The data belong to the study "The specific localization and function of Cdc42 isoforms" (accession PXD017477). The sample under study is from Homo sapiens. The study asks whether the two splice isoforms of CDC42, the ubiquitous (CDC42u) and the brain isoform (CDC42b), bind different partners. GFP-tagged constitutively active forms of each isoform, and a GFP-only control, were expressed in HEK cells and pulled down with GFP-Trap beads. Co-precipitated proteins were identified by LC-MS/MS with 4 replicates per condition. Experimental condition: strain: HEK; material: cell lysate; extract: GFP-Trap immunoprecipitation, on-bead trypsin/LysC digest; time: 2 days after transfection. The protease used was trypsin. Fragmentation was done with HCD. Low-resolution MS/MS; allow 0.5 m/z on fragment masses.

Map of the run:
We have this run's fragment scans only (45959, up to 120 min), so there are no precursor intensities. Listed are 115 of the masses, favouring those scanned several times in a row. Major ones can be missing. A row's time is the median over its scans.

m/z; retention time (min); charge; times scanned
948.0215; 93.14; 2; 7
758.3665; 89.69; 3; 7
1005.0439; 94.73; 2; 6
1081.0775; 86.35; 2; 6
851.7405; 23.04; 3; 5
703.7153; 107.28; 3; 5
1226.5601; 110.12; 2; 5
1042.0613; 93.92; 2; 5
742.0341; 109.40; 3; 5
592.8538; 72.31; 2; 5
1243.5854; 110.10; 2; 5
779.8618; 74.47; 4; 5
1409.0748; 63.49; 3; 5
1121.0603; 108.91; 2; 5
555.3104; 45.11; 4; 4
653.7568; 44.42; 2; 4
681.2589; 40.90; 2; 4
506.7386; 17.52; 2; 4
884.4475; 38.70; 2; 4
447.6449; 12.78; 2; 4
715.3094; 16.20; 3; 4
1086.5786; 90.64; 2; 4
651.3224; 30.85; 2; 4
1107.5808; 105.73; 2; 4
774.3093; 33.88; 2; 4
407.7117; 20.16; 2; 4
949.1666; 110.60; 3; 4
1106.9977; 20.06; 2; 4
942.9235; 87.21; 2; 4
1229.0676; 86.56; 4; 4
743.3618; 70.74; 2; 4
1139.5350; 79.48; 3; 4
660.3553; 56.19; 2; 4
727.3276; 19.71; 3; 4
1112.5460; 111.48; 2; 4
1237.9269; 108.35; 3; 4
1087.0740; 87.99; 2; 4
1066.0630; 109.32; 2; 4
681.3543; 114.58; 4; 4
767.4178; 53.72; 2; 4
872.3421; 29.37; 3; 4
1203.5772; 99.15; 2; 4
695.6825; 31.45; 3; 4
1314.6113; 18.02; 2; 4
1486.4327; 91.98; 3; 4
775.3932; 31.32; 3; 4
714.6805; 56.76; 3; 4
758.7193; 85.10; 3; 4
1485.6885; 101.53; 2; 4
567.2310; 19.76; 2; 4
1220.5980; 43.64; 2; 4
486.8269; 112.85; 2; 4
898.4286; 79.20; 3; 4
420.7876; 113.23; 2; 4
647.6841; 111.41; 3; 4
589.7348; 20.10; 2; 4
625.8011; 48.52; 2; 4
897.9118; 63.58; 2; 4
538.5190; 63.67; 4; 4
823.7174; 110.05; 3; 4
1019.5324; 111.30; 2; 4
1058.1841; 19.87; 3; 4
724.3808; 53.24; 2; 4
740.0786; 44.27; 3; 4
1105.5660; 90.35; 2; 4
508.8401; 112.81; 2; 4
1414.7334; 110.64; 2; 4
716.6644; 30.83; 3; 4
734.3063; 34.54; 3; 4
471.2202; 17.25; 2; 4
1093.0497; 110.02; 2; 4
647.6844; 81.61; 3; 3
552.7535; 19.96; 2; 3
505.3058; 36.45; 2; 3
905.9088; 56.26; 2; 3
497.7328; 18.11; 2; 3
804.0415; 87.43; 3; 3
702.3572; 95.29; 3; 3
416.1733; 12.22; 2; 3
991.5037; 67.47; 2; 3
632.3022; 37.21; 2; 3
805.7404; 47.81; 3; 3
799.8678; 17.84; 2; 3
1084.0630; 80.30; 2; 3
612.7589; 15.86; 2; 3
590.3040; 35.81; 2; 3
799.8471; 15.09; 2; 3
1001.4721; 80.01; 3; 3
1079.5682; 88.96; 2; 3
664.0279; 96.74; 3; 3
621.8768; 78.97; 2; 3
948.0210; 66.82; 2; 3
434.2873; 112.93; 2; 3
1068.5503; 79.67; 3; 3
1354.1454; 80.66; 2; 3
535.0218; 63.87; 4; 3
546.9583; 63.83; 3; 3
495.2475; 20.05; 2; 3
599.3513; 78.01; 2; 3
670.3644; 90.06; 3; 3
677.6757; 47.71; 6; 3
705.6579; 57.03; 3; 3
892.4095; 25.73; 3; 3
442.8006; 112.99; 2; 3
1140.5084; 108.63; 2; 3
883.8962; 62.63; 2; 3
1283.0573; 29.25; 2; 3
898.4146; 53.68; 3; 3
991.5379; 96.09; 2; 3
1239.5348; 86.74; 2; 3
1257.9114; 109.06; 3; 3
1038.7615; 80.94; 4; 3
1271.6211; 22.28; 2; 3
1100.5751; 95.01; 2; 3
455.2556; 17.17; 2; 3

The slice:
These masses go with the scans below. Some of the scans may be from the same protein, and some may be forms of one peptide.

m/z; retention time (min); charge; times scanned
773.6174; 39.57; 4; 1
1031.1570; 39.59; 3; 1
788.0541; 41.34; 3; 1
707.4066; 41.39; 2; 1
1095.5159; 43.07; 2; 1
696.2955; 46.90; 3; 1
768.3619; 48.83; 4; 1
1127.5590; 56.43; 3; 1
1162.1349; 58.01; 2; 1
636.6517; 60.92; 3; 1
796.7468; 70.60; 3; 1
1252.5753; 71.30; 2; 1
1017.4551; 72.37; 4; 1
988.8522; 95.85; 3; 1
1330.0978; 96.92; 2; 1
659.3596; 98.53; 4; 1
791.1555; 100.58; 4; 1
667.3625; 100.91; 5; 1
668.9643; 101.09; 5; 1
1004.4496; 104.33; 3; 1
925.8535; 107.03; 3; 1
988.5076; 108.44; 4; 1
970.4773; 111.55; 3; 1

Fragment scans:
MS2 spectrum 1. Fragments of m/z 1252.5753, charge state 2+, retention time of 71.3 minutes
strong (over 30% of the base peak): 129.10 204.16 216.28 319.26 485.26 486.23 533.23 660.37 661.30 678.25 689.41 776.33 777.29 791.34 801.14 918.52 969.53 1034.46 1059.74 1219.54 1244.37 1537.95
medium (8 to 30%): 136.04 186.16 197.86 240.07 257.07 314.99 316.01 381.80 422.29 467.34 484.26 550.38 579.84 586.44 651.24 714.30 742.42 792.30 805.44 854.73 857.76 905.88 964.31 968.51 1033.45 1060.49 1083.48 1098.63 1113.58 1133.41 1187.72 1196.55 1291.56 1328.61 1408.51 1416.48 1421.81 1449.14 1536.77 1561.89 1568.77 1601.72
Sequences that fit:
1. NASNPLAHYDTTADEILQQCDGK | 90%
Protein: Cystathionine beta-synthase (CBS, P35520)
Peak annotations:
y2: 204.16
y3: 319.26
y4: 422.29
y5: 550.38
y6: 678.25
y7: 791.34
y9: 1033.45
y11: 1219.54
y13: 1421.81
y14: 1536.77
y19++: 1059.74
b5: 484.26
b8: 805.44
b9: 968.51
b10: 1083.48
b15++: 801.14
y1-H2O: 129.10
y5-NH3: 533.23
b7-NH3: 651.24
a13: 1328.61
b2 or y2-H2O: 186.16
precursor-NH3++: 1244.37
immonium Y: 136.04
y7 13C: 792.30

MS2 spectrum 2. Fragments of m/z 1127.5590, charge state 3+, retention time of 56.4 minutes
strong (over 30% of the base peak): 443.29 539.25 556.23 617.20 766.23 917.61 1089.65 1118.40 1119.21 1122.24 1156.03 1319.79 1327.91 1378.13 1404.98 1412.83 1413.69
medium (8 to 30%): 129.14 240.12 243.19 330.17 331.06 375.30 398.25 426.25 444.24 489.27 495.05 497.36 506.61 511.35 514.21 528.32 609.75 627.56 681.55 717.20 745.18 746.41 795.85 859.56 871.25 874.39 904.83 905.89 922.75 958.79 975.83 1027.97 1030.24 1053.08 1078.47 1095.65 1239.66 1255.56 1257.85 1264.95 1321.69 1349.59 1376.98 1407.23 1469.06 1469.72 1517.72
Sequences that fit:
1. LSQNIAVQTDFKTADSEVNTDQDIEKNLDK picked at isotope +1 | 98%
Protein: RING finger protein 214 (RNF214, Q8ND24)
Peak annotations:
y3: 375.30
y4: 489.27
y5: 617.20
y6: 746.41
y7: 859.56
y13++: 766.23
y15++: 874.39
y20++: 1156.03
y23++: 1327.91
y24++: 1376.98
y25++: 1412.83
y26++: 1469.72
y29+++: 1089.65
b4: 443.29
b5: 556.23
b14: 1517.72
y1-H2O: 129.14
b5-NH3: 539.25
a5: 528.32
b4 13C: 444.24

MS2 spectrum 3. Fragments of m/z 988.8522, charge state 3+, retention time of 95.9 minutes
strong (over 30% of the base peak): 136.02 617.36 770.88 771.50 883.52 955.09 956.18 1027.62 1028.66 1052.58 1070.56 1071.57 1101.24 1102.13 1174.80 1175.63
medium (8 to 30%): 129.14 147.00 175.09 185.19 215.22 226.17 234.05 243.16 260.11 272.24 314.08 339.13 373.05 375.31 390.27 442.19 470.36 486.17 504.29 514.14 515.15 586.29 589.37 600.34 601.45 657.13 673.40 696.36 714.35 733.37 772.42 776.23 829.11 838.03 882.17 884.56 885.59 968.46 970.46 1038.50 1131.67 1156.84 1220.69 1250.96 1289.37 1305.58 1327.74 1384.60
Sequences that fit:
1. ALEEALSIQTPPSSPPTAFGSPEGAGALLR | 99%
Protein: TNFAIP3-interacting protein 1 (TNIP1, Q15025)
Peak annotations:
y1: 175.09
y6: 600.34
y9: 883.52
y10: 970.46
y11: 1027.62
y12: 1174.80
y16++: 770.88
y20++: 955.09
b2: 185.19
b3: 314.08
b5: 514.14
b7: 714.35
b7-H2O: 696.36
b10-H2O: 1038.50
y9 13C: 884.56
y12 13C: 1175.63

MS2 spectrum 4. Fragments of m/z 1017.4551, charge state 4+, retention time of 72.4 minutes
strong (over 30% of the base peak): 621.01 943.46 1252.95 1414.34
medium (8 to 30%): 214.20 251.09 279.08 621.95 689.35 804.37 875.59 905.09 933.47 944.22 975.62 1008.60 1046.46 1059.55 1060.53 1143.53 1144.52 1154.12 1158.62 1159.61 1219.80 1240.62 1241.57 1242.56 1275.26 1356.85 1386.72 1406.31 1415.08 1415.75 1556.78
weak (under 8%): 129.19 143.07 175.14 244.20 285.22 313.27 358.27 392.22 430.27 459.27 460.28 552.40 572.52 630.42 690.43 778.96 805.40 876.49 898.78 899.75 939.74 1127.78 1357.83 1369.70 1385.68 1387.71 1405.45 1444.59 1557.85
Sequences that fit: not identified

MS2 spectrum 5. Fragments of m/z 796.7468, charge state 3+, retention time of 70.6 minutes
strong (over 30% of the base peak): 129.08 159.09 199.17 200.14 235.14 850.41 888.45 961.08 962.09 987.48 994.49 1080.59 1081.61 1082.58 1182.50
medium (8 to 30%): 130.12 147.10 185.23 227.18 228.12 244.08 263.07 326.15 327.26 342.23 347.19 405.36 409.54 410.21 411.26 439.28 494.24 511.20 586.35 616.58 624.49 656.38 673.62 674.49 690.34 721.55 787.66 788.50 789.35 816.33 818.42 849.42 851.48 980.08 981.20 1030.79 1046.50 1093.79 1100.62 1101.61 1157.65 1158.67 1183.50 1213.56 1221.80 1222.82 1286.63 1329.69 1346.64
Sequences that fit:
1. ILDKCNEIINWLDKNQTAEK | 90%
Protein: Heat shock cognate 71 kDa protein (HSPA8, P11142)
Peak annotations:
y1: 147.10
y3: 347.19
y6: 690.34
y7: 818.42
y9: 1046.50
y11: 1346.64
y18++: 1081.61
b2: 227.18
b3: 342.23
b7: 816.33
b14++: 850.41
y1-H2O: 129.08
y11-NH3: 1329.69
a2: 199.17
y18+++ or y12-H2O++: 721.55
immonium W: 159.09

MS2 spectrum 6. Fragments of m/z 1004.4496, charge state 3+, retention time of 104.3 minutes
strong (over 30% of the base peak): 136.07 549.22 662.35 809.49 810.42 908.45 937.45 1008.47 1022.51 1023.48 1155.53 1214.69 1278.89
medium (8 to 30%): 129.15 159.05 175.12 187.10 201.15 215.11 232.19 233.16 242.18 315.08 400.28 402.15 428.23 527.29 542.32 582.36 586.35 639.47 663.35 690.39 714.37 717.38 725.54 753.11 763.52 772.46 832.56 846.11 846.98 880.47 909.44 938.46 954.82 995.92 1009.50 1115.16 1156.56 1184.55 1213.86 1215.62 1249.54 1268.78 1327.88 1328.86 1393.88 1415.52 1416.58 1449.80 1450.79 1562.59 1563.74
Sequences that fit:
1. VDYDFSYHQMEFPCNINVFITSEGR | 90%
Protein: Mini-chromosome maintenance complex-binding protein (MCMBP, Q9BTE3)
Peak annotations:
y1: 175.12
y2: 232.19
y5: 549.22
y6: 662.35
y7: 809.49
y8: 908.45
y9: 1022.51
y11: 1249.54
y13: 1449.80
y13++: 725.54
b2: 215.11
b9: 1155.53
b11: 1415.52
b12: 1562.59
a2: 187.10
immonium Y: 136.07
y6 13C: 663.35
y7 13C: 810.42
y8 13C: 909.44
y9 13C: 1023.48
b9 13C: 1156.56
b11 13C: 1416.58
y13 13C: 1450.79
b12 13C: 1563.74

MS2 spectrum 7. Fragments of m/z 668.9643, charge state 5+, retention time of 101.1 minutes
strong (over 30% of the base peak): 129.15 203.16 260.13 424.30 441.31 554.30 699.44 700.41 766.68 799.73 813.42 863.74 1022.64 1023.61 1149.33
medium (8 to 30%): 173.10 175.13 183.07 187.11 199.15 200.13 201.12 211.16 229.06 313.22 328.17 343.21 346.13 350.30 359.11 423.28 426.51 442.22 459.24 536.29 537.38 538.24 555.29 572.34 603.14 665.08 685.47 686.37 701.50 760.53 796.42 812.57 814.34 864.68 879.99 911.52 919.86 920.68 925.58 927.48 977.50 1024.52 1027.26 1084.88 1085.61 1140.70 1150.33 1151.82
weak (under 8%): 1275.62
Sequences that fit:
1. QAALGIMQMVEDTLIEHAHTKPLLPSQLVR picked at isotope +1 | 90%
Protein: Insulin-degrading enzyme (IDE, P14735)
Peak annotations:
y1: 175.13
y6: 699.44
y6++: 350.30
y7: 812.57
y8: 925.58
y9: 1022.64
y15++: 863.74
y18++: 1027.26
y19++: 1084.88
y20++: 1149.33
y20+++: 766.68
y21+++: 799.73
b2: 200.13
b5: 441.31
b6: 554.30
b7: 685.47
b8: 813.42
b2-NH3: 183.07
b5-H2O: 423.28
b6-H2O: 536.29
b6-NH3: 537.38
b8-NH3: 796.42
b9-NH3: 927.48
b5 13C: 442.22
b6 13C: 555.29
y6 13C: 700.41
b8 13C: 814.34
y9 13C: 1023.61

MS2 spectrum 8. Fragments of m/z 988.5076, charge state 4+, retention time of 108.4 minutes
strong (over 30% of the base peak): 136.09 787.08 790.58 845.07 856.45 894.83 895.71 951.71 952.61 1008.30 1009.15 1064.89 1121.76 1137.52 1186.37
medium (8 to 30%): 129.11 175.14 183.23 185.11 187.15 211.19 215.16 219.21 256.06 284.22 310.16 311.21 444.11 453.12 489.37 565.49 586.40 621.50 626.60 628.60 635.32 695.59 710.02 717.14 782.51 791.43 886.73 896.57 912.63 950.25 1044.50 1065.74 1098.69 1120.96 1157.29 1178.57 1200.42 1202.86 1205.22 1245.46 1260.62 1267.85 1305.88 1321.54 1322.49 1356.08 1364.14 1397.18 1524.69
Sequences that fit:
1. FAAQAAHQGTASQYFMLLLLTDGAVTDVEATREAVVR | 90%
Protein: Copine-1 (CPNE1, Q99829)
Peak annotations:
y1: 175.14
y3++: 187.15
y4: 444.11
y10++: 565.49
y15++: 787.08
y18++: 951.71
y19++: 1008.30
y20++: 1064.89
y22++: 1186.37
y23++: 1260.62
b2: 219.21
b5: 489.37
b13++: 635.32
b14++: 717.14
b15++: 790.58
b17++: 912.63
y24+++ or y17++: 894.83
y21++ or b32-H2O+++: 1120.96
immonium Y: 136.09

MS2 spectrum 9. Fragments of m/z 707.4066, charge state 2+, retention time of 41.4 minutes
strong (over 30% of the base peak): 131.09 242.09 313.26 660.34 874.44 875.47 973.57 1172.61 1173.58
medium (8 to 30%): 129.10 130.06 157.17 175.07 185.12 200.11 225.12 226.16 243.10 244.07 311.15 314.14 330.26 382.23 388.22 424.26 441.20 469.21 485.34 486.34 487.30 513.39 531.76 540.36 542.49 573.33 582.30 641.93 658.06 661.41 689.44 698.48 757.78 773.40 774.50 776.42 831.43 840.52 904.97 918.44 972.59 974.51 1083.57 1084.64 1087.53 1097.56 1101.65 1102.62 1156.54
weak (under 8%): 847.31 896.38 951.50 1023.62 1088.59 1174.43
Sequences that fit:
1. LQAQVTLSNAQLK | 99%
Protein: TNFAIP3-interacting protein 1 (TNIP1, Q15025)
Peak annotations:
y3: 388.22
y5: 573.33
y6: 660.34
y7: 773.40
y8: 874.44
y9: 973.57
y10: 1101.65
y11: 1172.61
b2: 242.09
b3: 313.26
b4: 441.20
b5: 540.36
y1-H2O: 129.10
y10-H2O: 1083.57
b2-NH3: 225.12
b4-NH3: 424.26
precursor-H2O++: 698.48
y6 13C: 661.41
y7 13C: 774.50
y8 13C: 875.47
y9 13C: 974.51
y10 13C: 1102.62
y11 13C: 1173.58

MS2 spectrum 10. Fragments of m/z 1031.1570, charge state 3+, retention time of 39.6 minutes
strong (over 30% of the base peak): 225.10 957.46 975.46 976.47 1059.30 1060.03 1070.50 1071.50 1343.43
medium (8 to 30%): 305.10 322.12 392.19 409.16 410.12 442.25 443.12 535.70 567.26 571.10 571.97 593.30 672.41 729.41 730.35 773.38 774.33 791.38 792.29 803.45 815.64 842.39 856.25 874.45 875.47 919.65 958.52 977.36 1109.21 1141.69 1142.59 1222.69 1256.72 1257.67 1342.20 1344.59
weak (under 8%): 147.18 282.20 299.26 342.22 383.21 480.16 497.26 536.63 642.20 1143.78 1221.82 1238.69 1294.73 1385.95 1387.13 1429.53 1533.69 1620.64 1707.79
Sequences that fit:
1. SPHSPSPIATPPSQSSSCSDAPMLSTVHSAK | 90%
Protein: Bcl-2-associated transcription factor 1 (BCLAF1, Q9NYF8)
Peak annotations:
y1: 147.18
y3: 305.10
y4: 442.25
y6: 642.20
y7: 729.41
y8: 842.39
y10: 1070.50
y10++: 535.70
y11: 1141.69
y15: 1533.69
y16: 1620.64
y17: 1707.79
y21++: 1059.30
y27++: 1342.20
b3: 322.12
b4: 409.16
b6: 593.30
b8: 803.45
b9: 874.45
b10: 975.46
b22++: 1060.03
y14-NH3: 1429.53
b10-H2O: 957.46
y13++ or b7-H2O: 672.41
y12 or b13: 1256.72
y4 13C: 443.12
y7 13C: 730.35
b9 13C: 875.47
b10-H2O 13C: 958.52
y11 13C: 1142.59

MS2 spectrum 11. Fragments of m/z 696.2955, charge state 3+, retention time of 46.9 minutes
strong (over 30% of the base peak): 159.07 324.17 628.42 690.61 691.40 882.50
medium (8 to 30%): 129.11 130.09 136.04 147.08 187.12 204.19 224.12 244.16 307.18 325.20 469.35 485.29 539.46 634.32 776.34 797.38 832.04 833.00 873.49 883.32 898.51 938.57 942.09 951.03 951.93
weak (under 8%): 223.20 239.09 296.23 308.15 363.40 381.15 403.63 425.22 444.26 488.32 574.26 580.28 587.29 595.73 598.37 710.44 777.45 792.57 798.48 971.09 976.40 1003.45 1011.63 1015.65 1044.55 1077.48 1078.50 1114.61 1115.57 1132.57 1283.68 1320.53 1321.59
Sequences that fit:
1. WHTGERPFM[+15.9949]CTWS[-18.0106]YCGK | 30%
2. WHTGERPFM[+15.9949]CT[-18.0106]WSYCGK | 5%
3. other | 65%
These differ only in where the modification sits.
Protein: Transcription factor Sp1 (SP1, P08047), if the peptide is right
Peak annotations, taking the likeliest candidate:
y1: 147.08
y2: 204.19
y3: 307.18
y6++: 363.40
y11: 1320.53
y14++: 832.04
y15++: 882.50
y16++: 951.03
y16+++: 634.32
b2: 324.17
b3: 425.22
b8: 1011.63
b16++: 971.09
y1-H2O: 129.11
y2-NH3: 187.12
y15-H2O++: 873.49
a2: 296.23
y16-H2O+++ or b15+++: 628.42
y16-H2O++ or b15++: 942.09
precursor-H2O+++: 690.61
immonium Y: 136.04
immonium W: 159.07
y11 13C: 1321.59

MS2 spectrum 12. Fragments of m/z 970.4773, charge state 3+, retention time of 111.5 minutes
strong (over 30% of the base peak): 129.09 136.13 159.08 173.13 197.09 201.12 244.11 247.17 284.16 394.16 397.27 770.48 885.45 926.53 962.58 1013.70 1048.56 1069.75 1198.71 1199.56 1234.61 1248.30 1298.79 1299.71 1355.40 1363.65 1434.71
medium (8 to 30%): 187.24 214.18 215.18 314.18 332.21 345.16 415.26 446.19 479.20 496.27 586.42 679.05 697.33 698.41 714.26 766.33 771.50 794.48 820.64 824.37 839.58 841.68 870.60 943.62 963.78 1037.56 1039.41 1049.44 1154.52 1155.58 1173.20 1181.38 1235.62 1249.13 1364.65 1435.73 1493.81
Sequences that fit:
1. SIITVEELTEIERLEDLDTCMMTPK | 90%
Protein: F-actin-uncapping protein LRRC16A (CARMIL1, Q5VZK9)
Peak annotations:
y2: 244.11
y3: 345.16
y8: 926.53
y9: 1039.41
y10: 1154.52
y14++: 841.68
y16++: 962.58
y18++: 1069.75
y20++: 1198.71
y21++: 1248.30
y22++: 1298.79
y23++: 1355.40
b2: 201.12
b3: 314.18
b4: 415.26
b8: 885.45
y1-H2O: 129.09
b4-H2O: 397.27
b5-H2O: 496.27
a2: 173.13

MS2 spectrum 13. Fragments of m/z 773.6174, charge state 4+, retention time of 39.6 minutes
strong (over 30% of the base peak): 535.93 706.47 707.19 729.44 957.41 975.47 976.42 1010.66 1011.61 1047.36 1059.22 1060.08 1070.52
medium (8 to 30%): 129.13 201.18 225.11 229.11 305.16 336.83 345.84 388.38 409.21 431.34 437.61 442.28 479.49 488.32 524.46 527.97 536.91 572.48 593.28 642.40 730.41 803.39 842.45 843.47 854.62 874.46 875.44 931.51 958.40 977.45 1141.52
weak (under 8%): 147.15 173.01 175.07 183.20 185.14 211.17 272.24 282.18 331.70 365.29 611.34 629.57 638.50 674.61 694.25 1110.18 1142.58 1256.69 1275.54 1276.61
The same neutral mass as scan 10, at another charge and at about the same time. Shared peaks include scan 10's y4, y6, y7, y8, y10, y10++, y11 and y21++.
Sequences that fit:
1. SPHSPSPIATPPSQSSSCSDAPMLSTVHSAK | 90%
Protein: Bcl-2-associated transcription factor 1 (BCLAF1, Q9NYF8)
Peak annotations:
y1: 147.15
y3: 305.16
y4: 442.28
y6: 642.40
y7: 729.44
y7++: 365.29
y8: 842.45
y10: 1070.52
y10++: 535.93
y11: 1141.52
y17++: 854.62
y20++: 1010.66
y21++: 1059.22
y21+++: 706.47
b2: 185.14
b4: 409.21
b6: 593.28
b7++: 345.84
b8: 803.39
b9: 874.46
b9++: 437.61
b10: 975.47
y1-H2O: 129.13
y2-NH3: 201.18
b10-H2O: 957.41
b10++ or b5-H2O: 488.32
y7 13C: 730.41
y8 13C: 843.47
b9 13C: 875.44
b10-H2O 13C: 958.40
y11 13C: 1142.58

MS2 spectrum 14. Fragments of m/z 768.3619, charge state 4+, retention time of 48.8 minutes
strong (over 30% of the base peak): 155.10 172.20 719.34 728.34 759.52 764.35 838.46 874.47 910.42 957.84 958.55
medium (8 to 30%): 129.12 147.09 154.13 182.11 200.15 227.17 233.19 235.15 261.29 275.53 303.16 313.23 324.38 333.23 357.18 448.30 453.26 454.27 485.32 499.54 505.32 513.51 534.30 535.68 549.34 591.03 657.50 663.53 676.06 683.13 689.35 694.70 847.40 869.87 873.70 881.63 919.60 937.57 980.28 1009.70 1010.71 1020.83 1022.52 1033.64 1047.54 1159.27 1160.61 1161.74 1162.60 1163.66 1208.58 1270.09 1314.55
Sequences that fit:
1. QLKESGYCTGHEPDSLEFSTVGGWVSTR | 80%
2. other | 20%
Protein: Alkyldihydroxyacetonephosphate synthase, peroxisomal (AGPS, O00116), if the peptide is right
Peak annotations:
y3++: 182.11
y12++: 663.53
y16++: 869.87
b10++: 534.30
b16++: 873.70

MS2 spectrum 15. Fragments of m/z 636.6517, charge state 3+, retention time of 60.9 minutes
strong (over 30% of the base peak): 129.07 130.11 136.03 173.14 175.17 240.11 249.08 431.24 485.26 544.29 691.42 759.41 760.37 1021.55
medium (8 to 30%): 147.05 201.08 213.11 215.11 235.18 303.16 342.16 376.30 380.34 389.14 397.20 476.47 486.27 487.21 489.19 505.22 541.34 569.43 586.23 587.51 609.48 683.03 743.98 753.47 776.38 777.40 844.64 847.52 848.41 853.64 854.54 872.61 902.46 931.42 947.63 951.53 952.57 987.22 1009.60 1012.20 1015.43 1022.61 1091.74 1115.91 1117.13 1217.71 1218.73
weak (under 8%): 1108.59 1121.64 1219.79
Sequences that fit:
1. DSPDEFPVYVGINEAKK | 90%
Protein: Histone PARylation factor 1 (HPF1, Q9NWY4)
Peak annotations:
y1: 147.05
y7: 759.41
y7++: 380.34
y9: 1021.55
y11: 1217.71
y11++: 609.48
y12++: 683.03
y15++: 853.64
y15+++: 569.43
b5: 544.29
b6: 691.42
y1-H2O: 129.07
b4-H2O: 397.20
b16-H2O++: 872.61
a2: 175.17
a10: 1121.64
immonium Y: 136.03
y9 13C: 1022.61
y11 13C: 1218.73

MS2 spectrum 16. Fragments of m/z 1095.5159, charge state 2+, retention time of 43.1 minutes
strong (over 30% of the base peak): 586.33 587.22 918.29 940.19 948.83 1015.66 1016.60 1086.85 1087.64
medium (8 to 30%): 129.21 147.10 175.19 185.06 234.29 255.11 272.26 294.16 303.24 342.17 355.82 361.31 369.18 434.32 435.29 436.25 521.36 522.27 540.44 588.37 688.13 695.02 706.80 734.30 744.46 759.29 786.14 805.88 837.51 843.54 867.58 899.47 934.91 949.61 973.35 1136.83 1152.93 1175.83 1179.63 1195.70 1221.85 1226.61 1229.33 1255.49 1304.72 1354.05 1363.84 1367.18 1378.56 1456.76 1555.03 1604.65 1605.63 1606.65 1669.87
Sequences that fit:
1. YRDVAECGPQQELDLNSPR | 90%
Protein: Mini-chromosome maintenance complex-binding protein (MCMBP, Q9BTE3)
Peak annotations:
y1: 175.19
y2: 272.26
y5: 586.33
y13: 1456.76
b3: 435.29
b6: 734.30
b7: 837.51
b14: 1604.65
y3-NH3: 342.17
b2-NH3: 303.24
precursor-H2O++: 1086.85
y5 13C: 587.22
b14 13C: 1605.63

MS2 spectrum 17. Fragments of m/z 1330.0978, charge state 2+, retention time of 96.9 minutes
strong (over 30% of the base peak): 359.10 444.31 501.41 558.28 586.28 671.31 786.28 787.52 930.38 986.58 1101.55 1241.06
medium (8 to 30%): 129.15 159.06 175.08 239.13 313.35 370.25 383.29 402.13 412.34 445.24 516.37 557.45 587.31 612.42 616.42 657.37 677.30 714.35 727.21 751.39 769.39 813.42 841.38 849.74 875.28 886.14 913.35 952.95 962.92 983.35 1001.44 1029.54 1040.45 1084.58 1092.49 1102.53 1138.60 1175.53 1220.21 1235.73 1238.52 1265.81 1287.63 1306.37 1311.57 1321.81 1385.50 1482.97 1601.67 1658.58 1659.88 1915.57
Sequences that fit:
1. MGIGLGSENAAGPCNWDEADIGPWAK | 90%
Protein: Melanoma-associated antigen D2 (MAGED2, Q9UNF1)
Peak annotations:
y4: 501.41
y5: 558.28
y6: 671.31
y7: 786.28
y9: 986.58
y10: 1101.55
y11: 1287.63
y14: 1601.67
y15: 1658.58
b4: 359.10
b7: 616.42
b10: 930.38
b11: 1001.44
y1-H2O: 129.15
y7-NH3: 769.39
y10-NH3: 1084.58
b8-H2O: 727.21
b9-H2O: 841.38
b10-NH3: 913.35
b11-H2O: 983.35
b12-H2O: 1040.45
b13-NH3: 1138.60
a5: 444.31
immonium W: 159.06
y10 13C: 1102.53

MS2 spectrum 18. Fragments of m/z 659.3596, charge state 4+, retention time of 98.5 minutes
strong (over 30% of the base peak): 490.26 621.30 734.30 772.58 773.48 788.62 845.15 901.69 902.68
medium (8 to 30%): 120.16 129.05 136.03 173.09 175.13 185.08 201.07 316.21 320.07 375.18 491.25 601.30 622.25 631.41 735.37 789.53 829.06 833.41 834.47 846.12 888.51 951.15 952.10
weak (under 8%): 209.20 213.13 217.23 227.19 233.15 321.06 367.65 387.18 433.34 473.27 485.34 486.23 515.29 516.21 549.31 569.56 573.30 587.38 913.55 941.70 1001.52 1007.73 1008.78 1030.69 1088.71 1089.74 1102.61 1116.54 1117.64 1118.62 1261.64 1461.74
Sequences that fit:
1. KVTEELLTDNRYLLLVLMDAER | 99%
Protein: Signal recognition particle subunit SRP68 (SRP68, Q9UHB9)
Peak annotations:
y1: 175.13
y3: 375.18
y4: 490.26
y5: 621.30
y6: 734.30
y6++: 367.65
y7: 833.41
b5: 587.38
b9++: 515.29
b13++: 788.62
b14++: 845.15
b15++: 901.69
b15+++: 601.30
b16++: 951.15
b17++: 1007.73
y4-NH3: 473.27
a9: 1001.52
immonium Y: 136.03
y4 13C: 491.25
y5 13C: 622.25
y6 13C: 735.37
y7 13C: 834.47

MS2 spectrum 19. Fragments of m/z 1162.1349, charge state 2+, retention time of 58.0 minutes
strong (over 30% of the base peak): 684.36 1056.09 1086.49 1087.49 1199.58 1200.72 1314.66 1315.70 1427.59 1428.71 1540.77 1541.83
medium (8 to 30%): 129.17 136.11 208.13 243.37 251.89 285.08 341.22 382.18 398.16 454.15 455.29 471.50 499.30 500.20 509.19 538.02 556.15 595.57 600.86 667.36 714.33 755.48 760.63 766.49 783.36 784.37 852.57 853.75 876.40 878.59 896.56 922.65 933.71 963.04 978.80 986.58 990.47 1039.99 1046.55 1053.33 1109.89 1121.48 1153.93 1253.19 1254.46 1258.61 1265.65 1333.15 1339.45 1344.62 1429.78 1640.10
Sequences that fit:
1. LVGQGASAVLLDLPNSGGEAQAKK | 90%
Protein: 3-hydroxyacyl-CoA dehydrogenase type-2 (HSD17B10, Q99714)
Peak annotations:
y11: 1086.49
y12: 1199.58
y13: 1314.66
y14: 1427.59
y15: 1540.77
y22++: 1056.09
b4: 398.16
b8: 684.36
b9: 783.36
b10: 896.56
b6-NH3: 509.19
b8-NH3: 667.36
b9-NH3: 766.49
b10-H2O: 878.59
a9: 755.48
y7-NH3 or y14++: 714.33
y12 13C: 1200.72
y13 13C: 1315.70
y14 13C: 1428.71
y15 13C: 1541.83

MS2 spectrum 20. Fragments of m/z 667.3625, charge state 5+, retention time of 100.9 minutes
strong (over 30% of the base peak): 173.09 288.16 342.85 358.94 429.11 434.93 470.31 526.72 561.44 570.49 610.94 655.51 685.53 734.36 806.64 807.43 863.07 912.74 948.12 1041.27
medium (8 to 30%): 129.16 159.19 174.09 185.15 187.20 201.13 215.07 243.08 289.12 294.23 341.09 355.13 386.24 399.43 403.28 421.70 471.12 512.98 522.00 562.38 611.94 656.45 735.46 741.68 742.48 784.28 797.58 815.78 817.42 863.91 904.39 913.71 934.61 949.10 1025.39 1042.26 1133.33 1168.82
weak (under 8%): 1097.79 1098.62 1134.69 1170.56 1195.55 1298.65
Sequences that fit:
1. SLPPPSPAHLAALSVAVIELAKEHGITDDDLR | 99%
Protein: Terminal uridylyltransferase 4 (TUT4, Q5TAX3)
Peak annotations:
y2: 288.16
y3: 403.28
y6: 734.36
y8: 904.39
y10: 1170.56
y11: 1298.65
y12++: 685.53
y14++: 806.64
y16++: 912.74
y17++: 948.12
y19++: 1041.27
y20++: 1097.79
y21++: 1133.33
y22++: 1168.82
y23+++: 817.42
b2: 201.13
b12++: 570.49
y3-NH3: 386.24
a2: 173.09
y24+++ or y15++: 863.07
y6 13C: 735.46

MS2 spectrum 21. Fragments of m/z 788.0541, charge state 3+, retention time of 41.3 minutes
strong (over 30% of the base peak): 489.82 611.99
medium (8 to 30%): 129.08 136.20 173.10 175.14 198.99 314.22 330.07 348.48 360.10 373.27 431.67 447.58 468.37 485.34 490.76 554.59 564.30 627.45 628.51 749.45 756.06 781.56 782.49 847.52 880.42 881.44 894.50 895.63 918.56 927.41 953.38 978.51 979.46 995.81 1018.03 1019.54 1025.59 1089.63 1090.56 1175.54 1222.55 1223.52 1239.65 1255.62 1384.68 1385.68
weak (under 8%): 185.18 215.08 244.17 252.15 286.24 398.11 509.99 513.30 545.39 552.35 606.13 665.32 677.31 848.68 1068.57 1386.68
Sequences that fit:
1. SERPPTILMTEEPSS(ph)PKGAVR | 95%
Protein: F-actin-uncapping protein LRRC16A (CARMIL1, Q5VZK9)
Peak annotations:
y1: 175.14
y3++: 173.10
y6: 627.45
y6++: 314.22
y8: 881.44
y9: 978.51
y9++: 489.82
y10++: 554.59
y18++: 995.81
b3: 373.27
b7: 781.56
b8: 894.50
b9: 1025.59
b10++: 564.30
b11: 1255.62
b12: 1384.68
y10-NH3: 1090.56
y10-H2O++: 545.39
y12-H3PO4: 1239.65
b8 13C: 895.63
y9 13C: 979.46
b12 13C: 1385.68

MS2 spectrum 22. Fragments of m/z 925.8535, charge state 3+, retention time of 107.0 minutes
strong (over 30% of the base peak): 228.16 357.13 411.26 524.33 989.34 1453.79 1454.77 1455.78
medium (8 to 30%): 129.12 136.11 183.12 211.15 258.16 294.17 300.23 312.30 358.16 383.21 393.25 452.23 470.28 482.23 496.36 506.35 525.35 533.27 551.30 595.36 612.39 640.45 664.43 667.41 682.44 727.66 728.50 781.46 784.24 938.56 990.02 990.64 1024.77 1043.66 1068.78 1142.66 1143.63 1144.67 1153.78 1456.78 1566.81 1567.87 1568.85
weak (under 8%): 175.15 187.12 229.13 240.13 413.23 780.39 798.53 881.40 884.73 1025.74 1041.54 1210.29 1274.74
Sequences that fit: no peptide assigned

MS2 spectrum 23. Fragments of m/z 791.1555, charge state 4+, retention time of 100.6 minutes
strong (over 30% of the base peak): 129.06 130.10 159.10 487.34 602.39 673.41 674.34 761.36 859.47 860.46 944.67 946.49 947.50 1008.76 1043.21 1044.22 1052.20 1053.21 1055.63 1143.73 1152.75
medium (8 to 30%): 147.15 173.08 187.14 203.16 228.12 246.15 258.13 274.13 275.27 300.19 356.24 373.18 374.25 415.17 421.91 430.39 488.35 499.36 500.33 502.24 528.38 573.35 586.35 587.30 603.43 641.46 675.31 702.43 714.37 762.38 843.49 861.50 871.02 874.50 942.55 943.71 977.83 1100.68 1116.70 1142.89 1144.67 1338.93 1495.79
Sequences that fit:
1. LGAKEDFLEIQNHPFFESLSWADLVQK | 99%
Protein: Serine/threonine-protein kinase Sgk3 (SGK3, Q96BR1)
Peak annotations:
y1: 147.15
y2: 275.27
y3: 374.25
y4: 487.34
y5: 602.39
y6: 673.41
y7: 859.47
y7++: 430.39
y8: 946.49
b5: 499.36
b7: 761.36
b8: 874.50
b9++: 502.24
b10: 1116.70
b13: 1495.79
b17++: 1008.76
b18++: 1052.20
y1-H2O: 129.06
y2-NH3: 258.13
y3-H2O: 356.24
b18-H2O++: 1043.21
a6: 586.35
immonium W: 159.10
y4 13C: 488.35
y5 13C: 603.43
y6 13C: 674.34
y7 13C: 860.46
y8 13C: 947.50

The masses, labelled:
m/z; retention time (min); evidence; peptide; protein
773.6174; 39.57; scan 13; SPHSPSPIATPPSQSSSCSDAPMLSTVHSAK; BCLAF1
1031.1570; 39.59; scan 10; SPHSPSPIATPPSQSSSCSDAPMLSTVHSAK; BCLAF1
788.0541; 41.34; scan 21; SERPPTILMTEEPSS(ph)PKGAVR; CARMIL1
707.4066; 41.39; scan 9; LQAQVTLSNAQLK; TNIP1
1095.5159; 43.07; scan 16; YRDVAECGPQQELDLNSPR; MCMBP
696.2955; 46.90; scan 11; WHTGERPFM[+15.9949]CTWS[-18.0106]YCGK (only a guess); SP1, if the peptide is right
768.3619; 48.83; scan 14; QLKESGYCTGHEPDSLEFSTVGGWVSTR (uncertain); AGPS, if the peptide is right
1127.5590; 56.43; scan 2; LSQNIAVQTDFKTADSEVNTDQDIEKNLDK picked at isotope +1; RNF214
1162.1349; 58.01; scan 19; LVGQGASAVLLDLPNSGGEAQAKK; HSD17B10
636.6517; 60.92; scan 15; DSPDEFPVYVGINEAKK; HPF1
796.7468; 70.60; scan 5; ILDKCNEIINWLDKNQTAEK; HSPA8
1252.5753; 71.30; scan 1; NASNPLAHYDTTADEILQQCDGK; CBS
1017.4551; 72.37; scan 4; unknown; -
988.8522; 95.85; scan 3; ALEEALSIQTPPSSPPTAFGSPEGAGALLR; TNIP1
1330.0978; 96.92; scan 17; MGIGLGSENAAGPCNWDEADIGPWAK; MAGED2
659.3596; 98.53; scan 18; KVTEELLTDNRYLLLVLMDAER; SRP68
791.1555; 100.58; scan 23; LGAKEDFLEIQNHPFFESLSWADLVQK; SGK3
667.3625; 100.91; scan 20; SLPPPSPAHLAALSVAVIELAKEHGITDDDLR; TUT4
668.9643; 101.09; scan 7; QAALGIMQMVEDTLIEHAHTKPLLPSQLVR picked at isotope +1; IDE
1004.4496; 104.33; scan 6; VDYDFSYHQMEFPCNINVFITSEGR; MCMBP
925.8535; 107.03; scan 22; unknown; -
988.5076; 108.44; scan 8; FAAQAAHQGTASQYFMLLLLTDGAVTDVEATREAVVR; CPNE1
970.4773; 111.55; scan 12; SIITVEELTEIERLEDLDTCMMTPK; CARMIL1

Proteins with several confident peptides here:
- Scans 3 and 9: 2 peptides of TNFAIP3-interacting protein 1 (TNIP1, Q15025). These scans cover residues 422-451 and 497-509 of its 636 residues.
- Scans 6 and 16: 2 peptides of Mini-chromosome maintenance complex-binding protein (MCMBP, Q9BTE3). These scans cover residues 102-120 and 488-512 of its 642 residues.
- Scans 12 and 21: 2 peptides of F-actin-uncapping protein LRRC16A (CARMIL1, Q5VZK9). These scans cover residues 894-918 and 1080-1100 of its 1371 residues.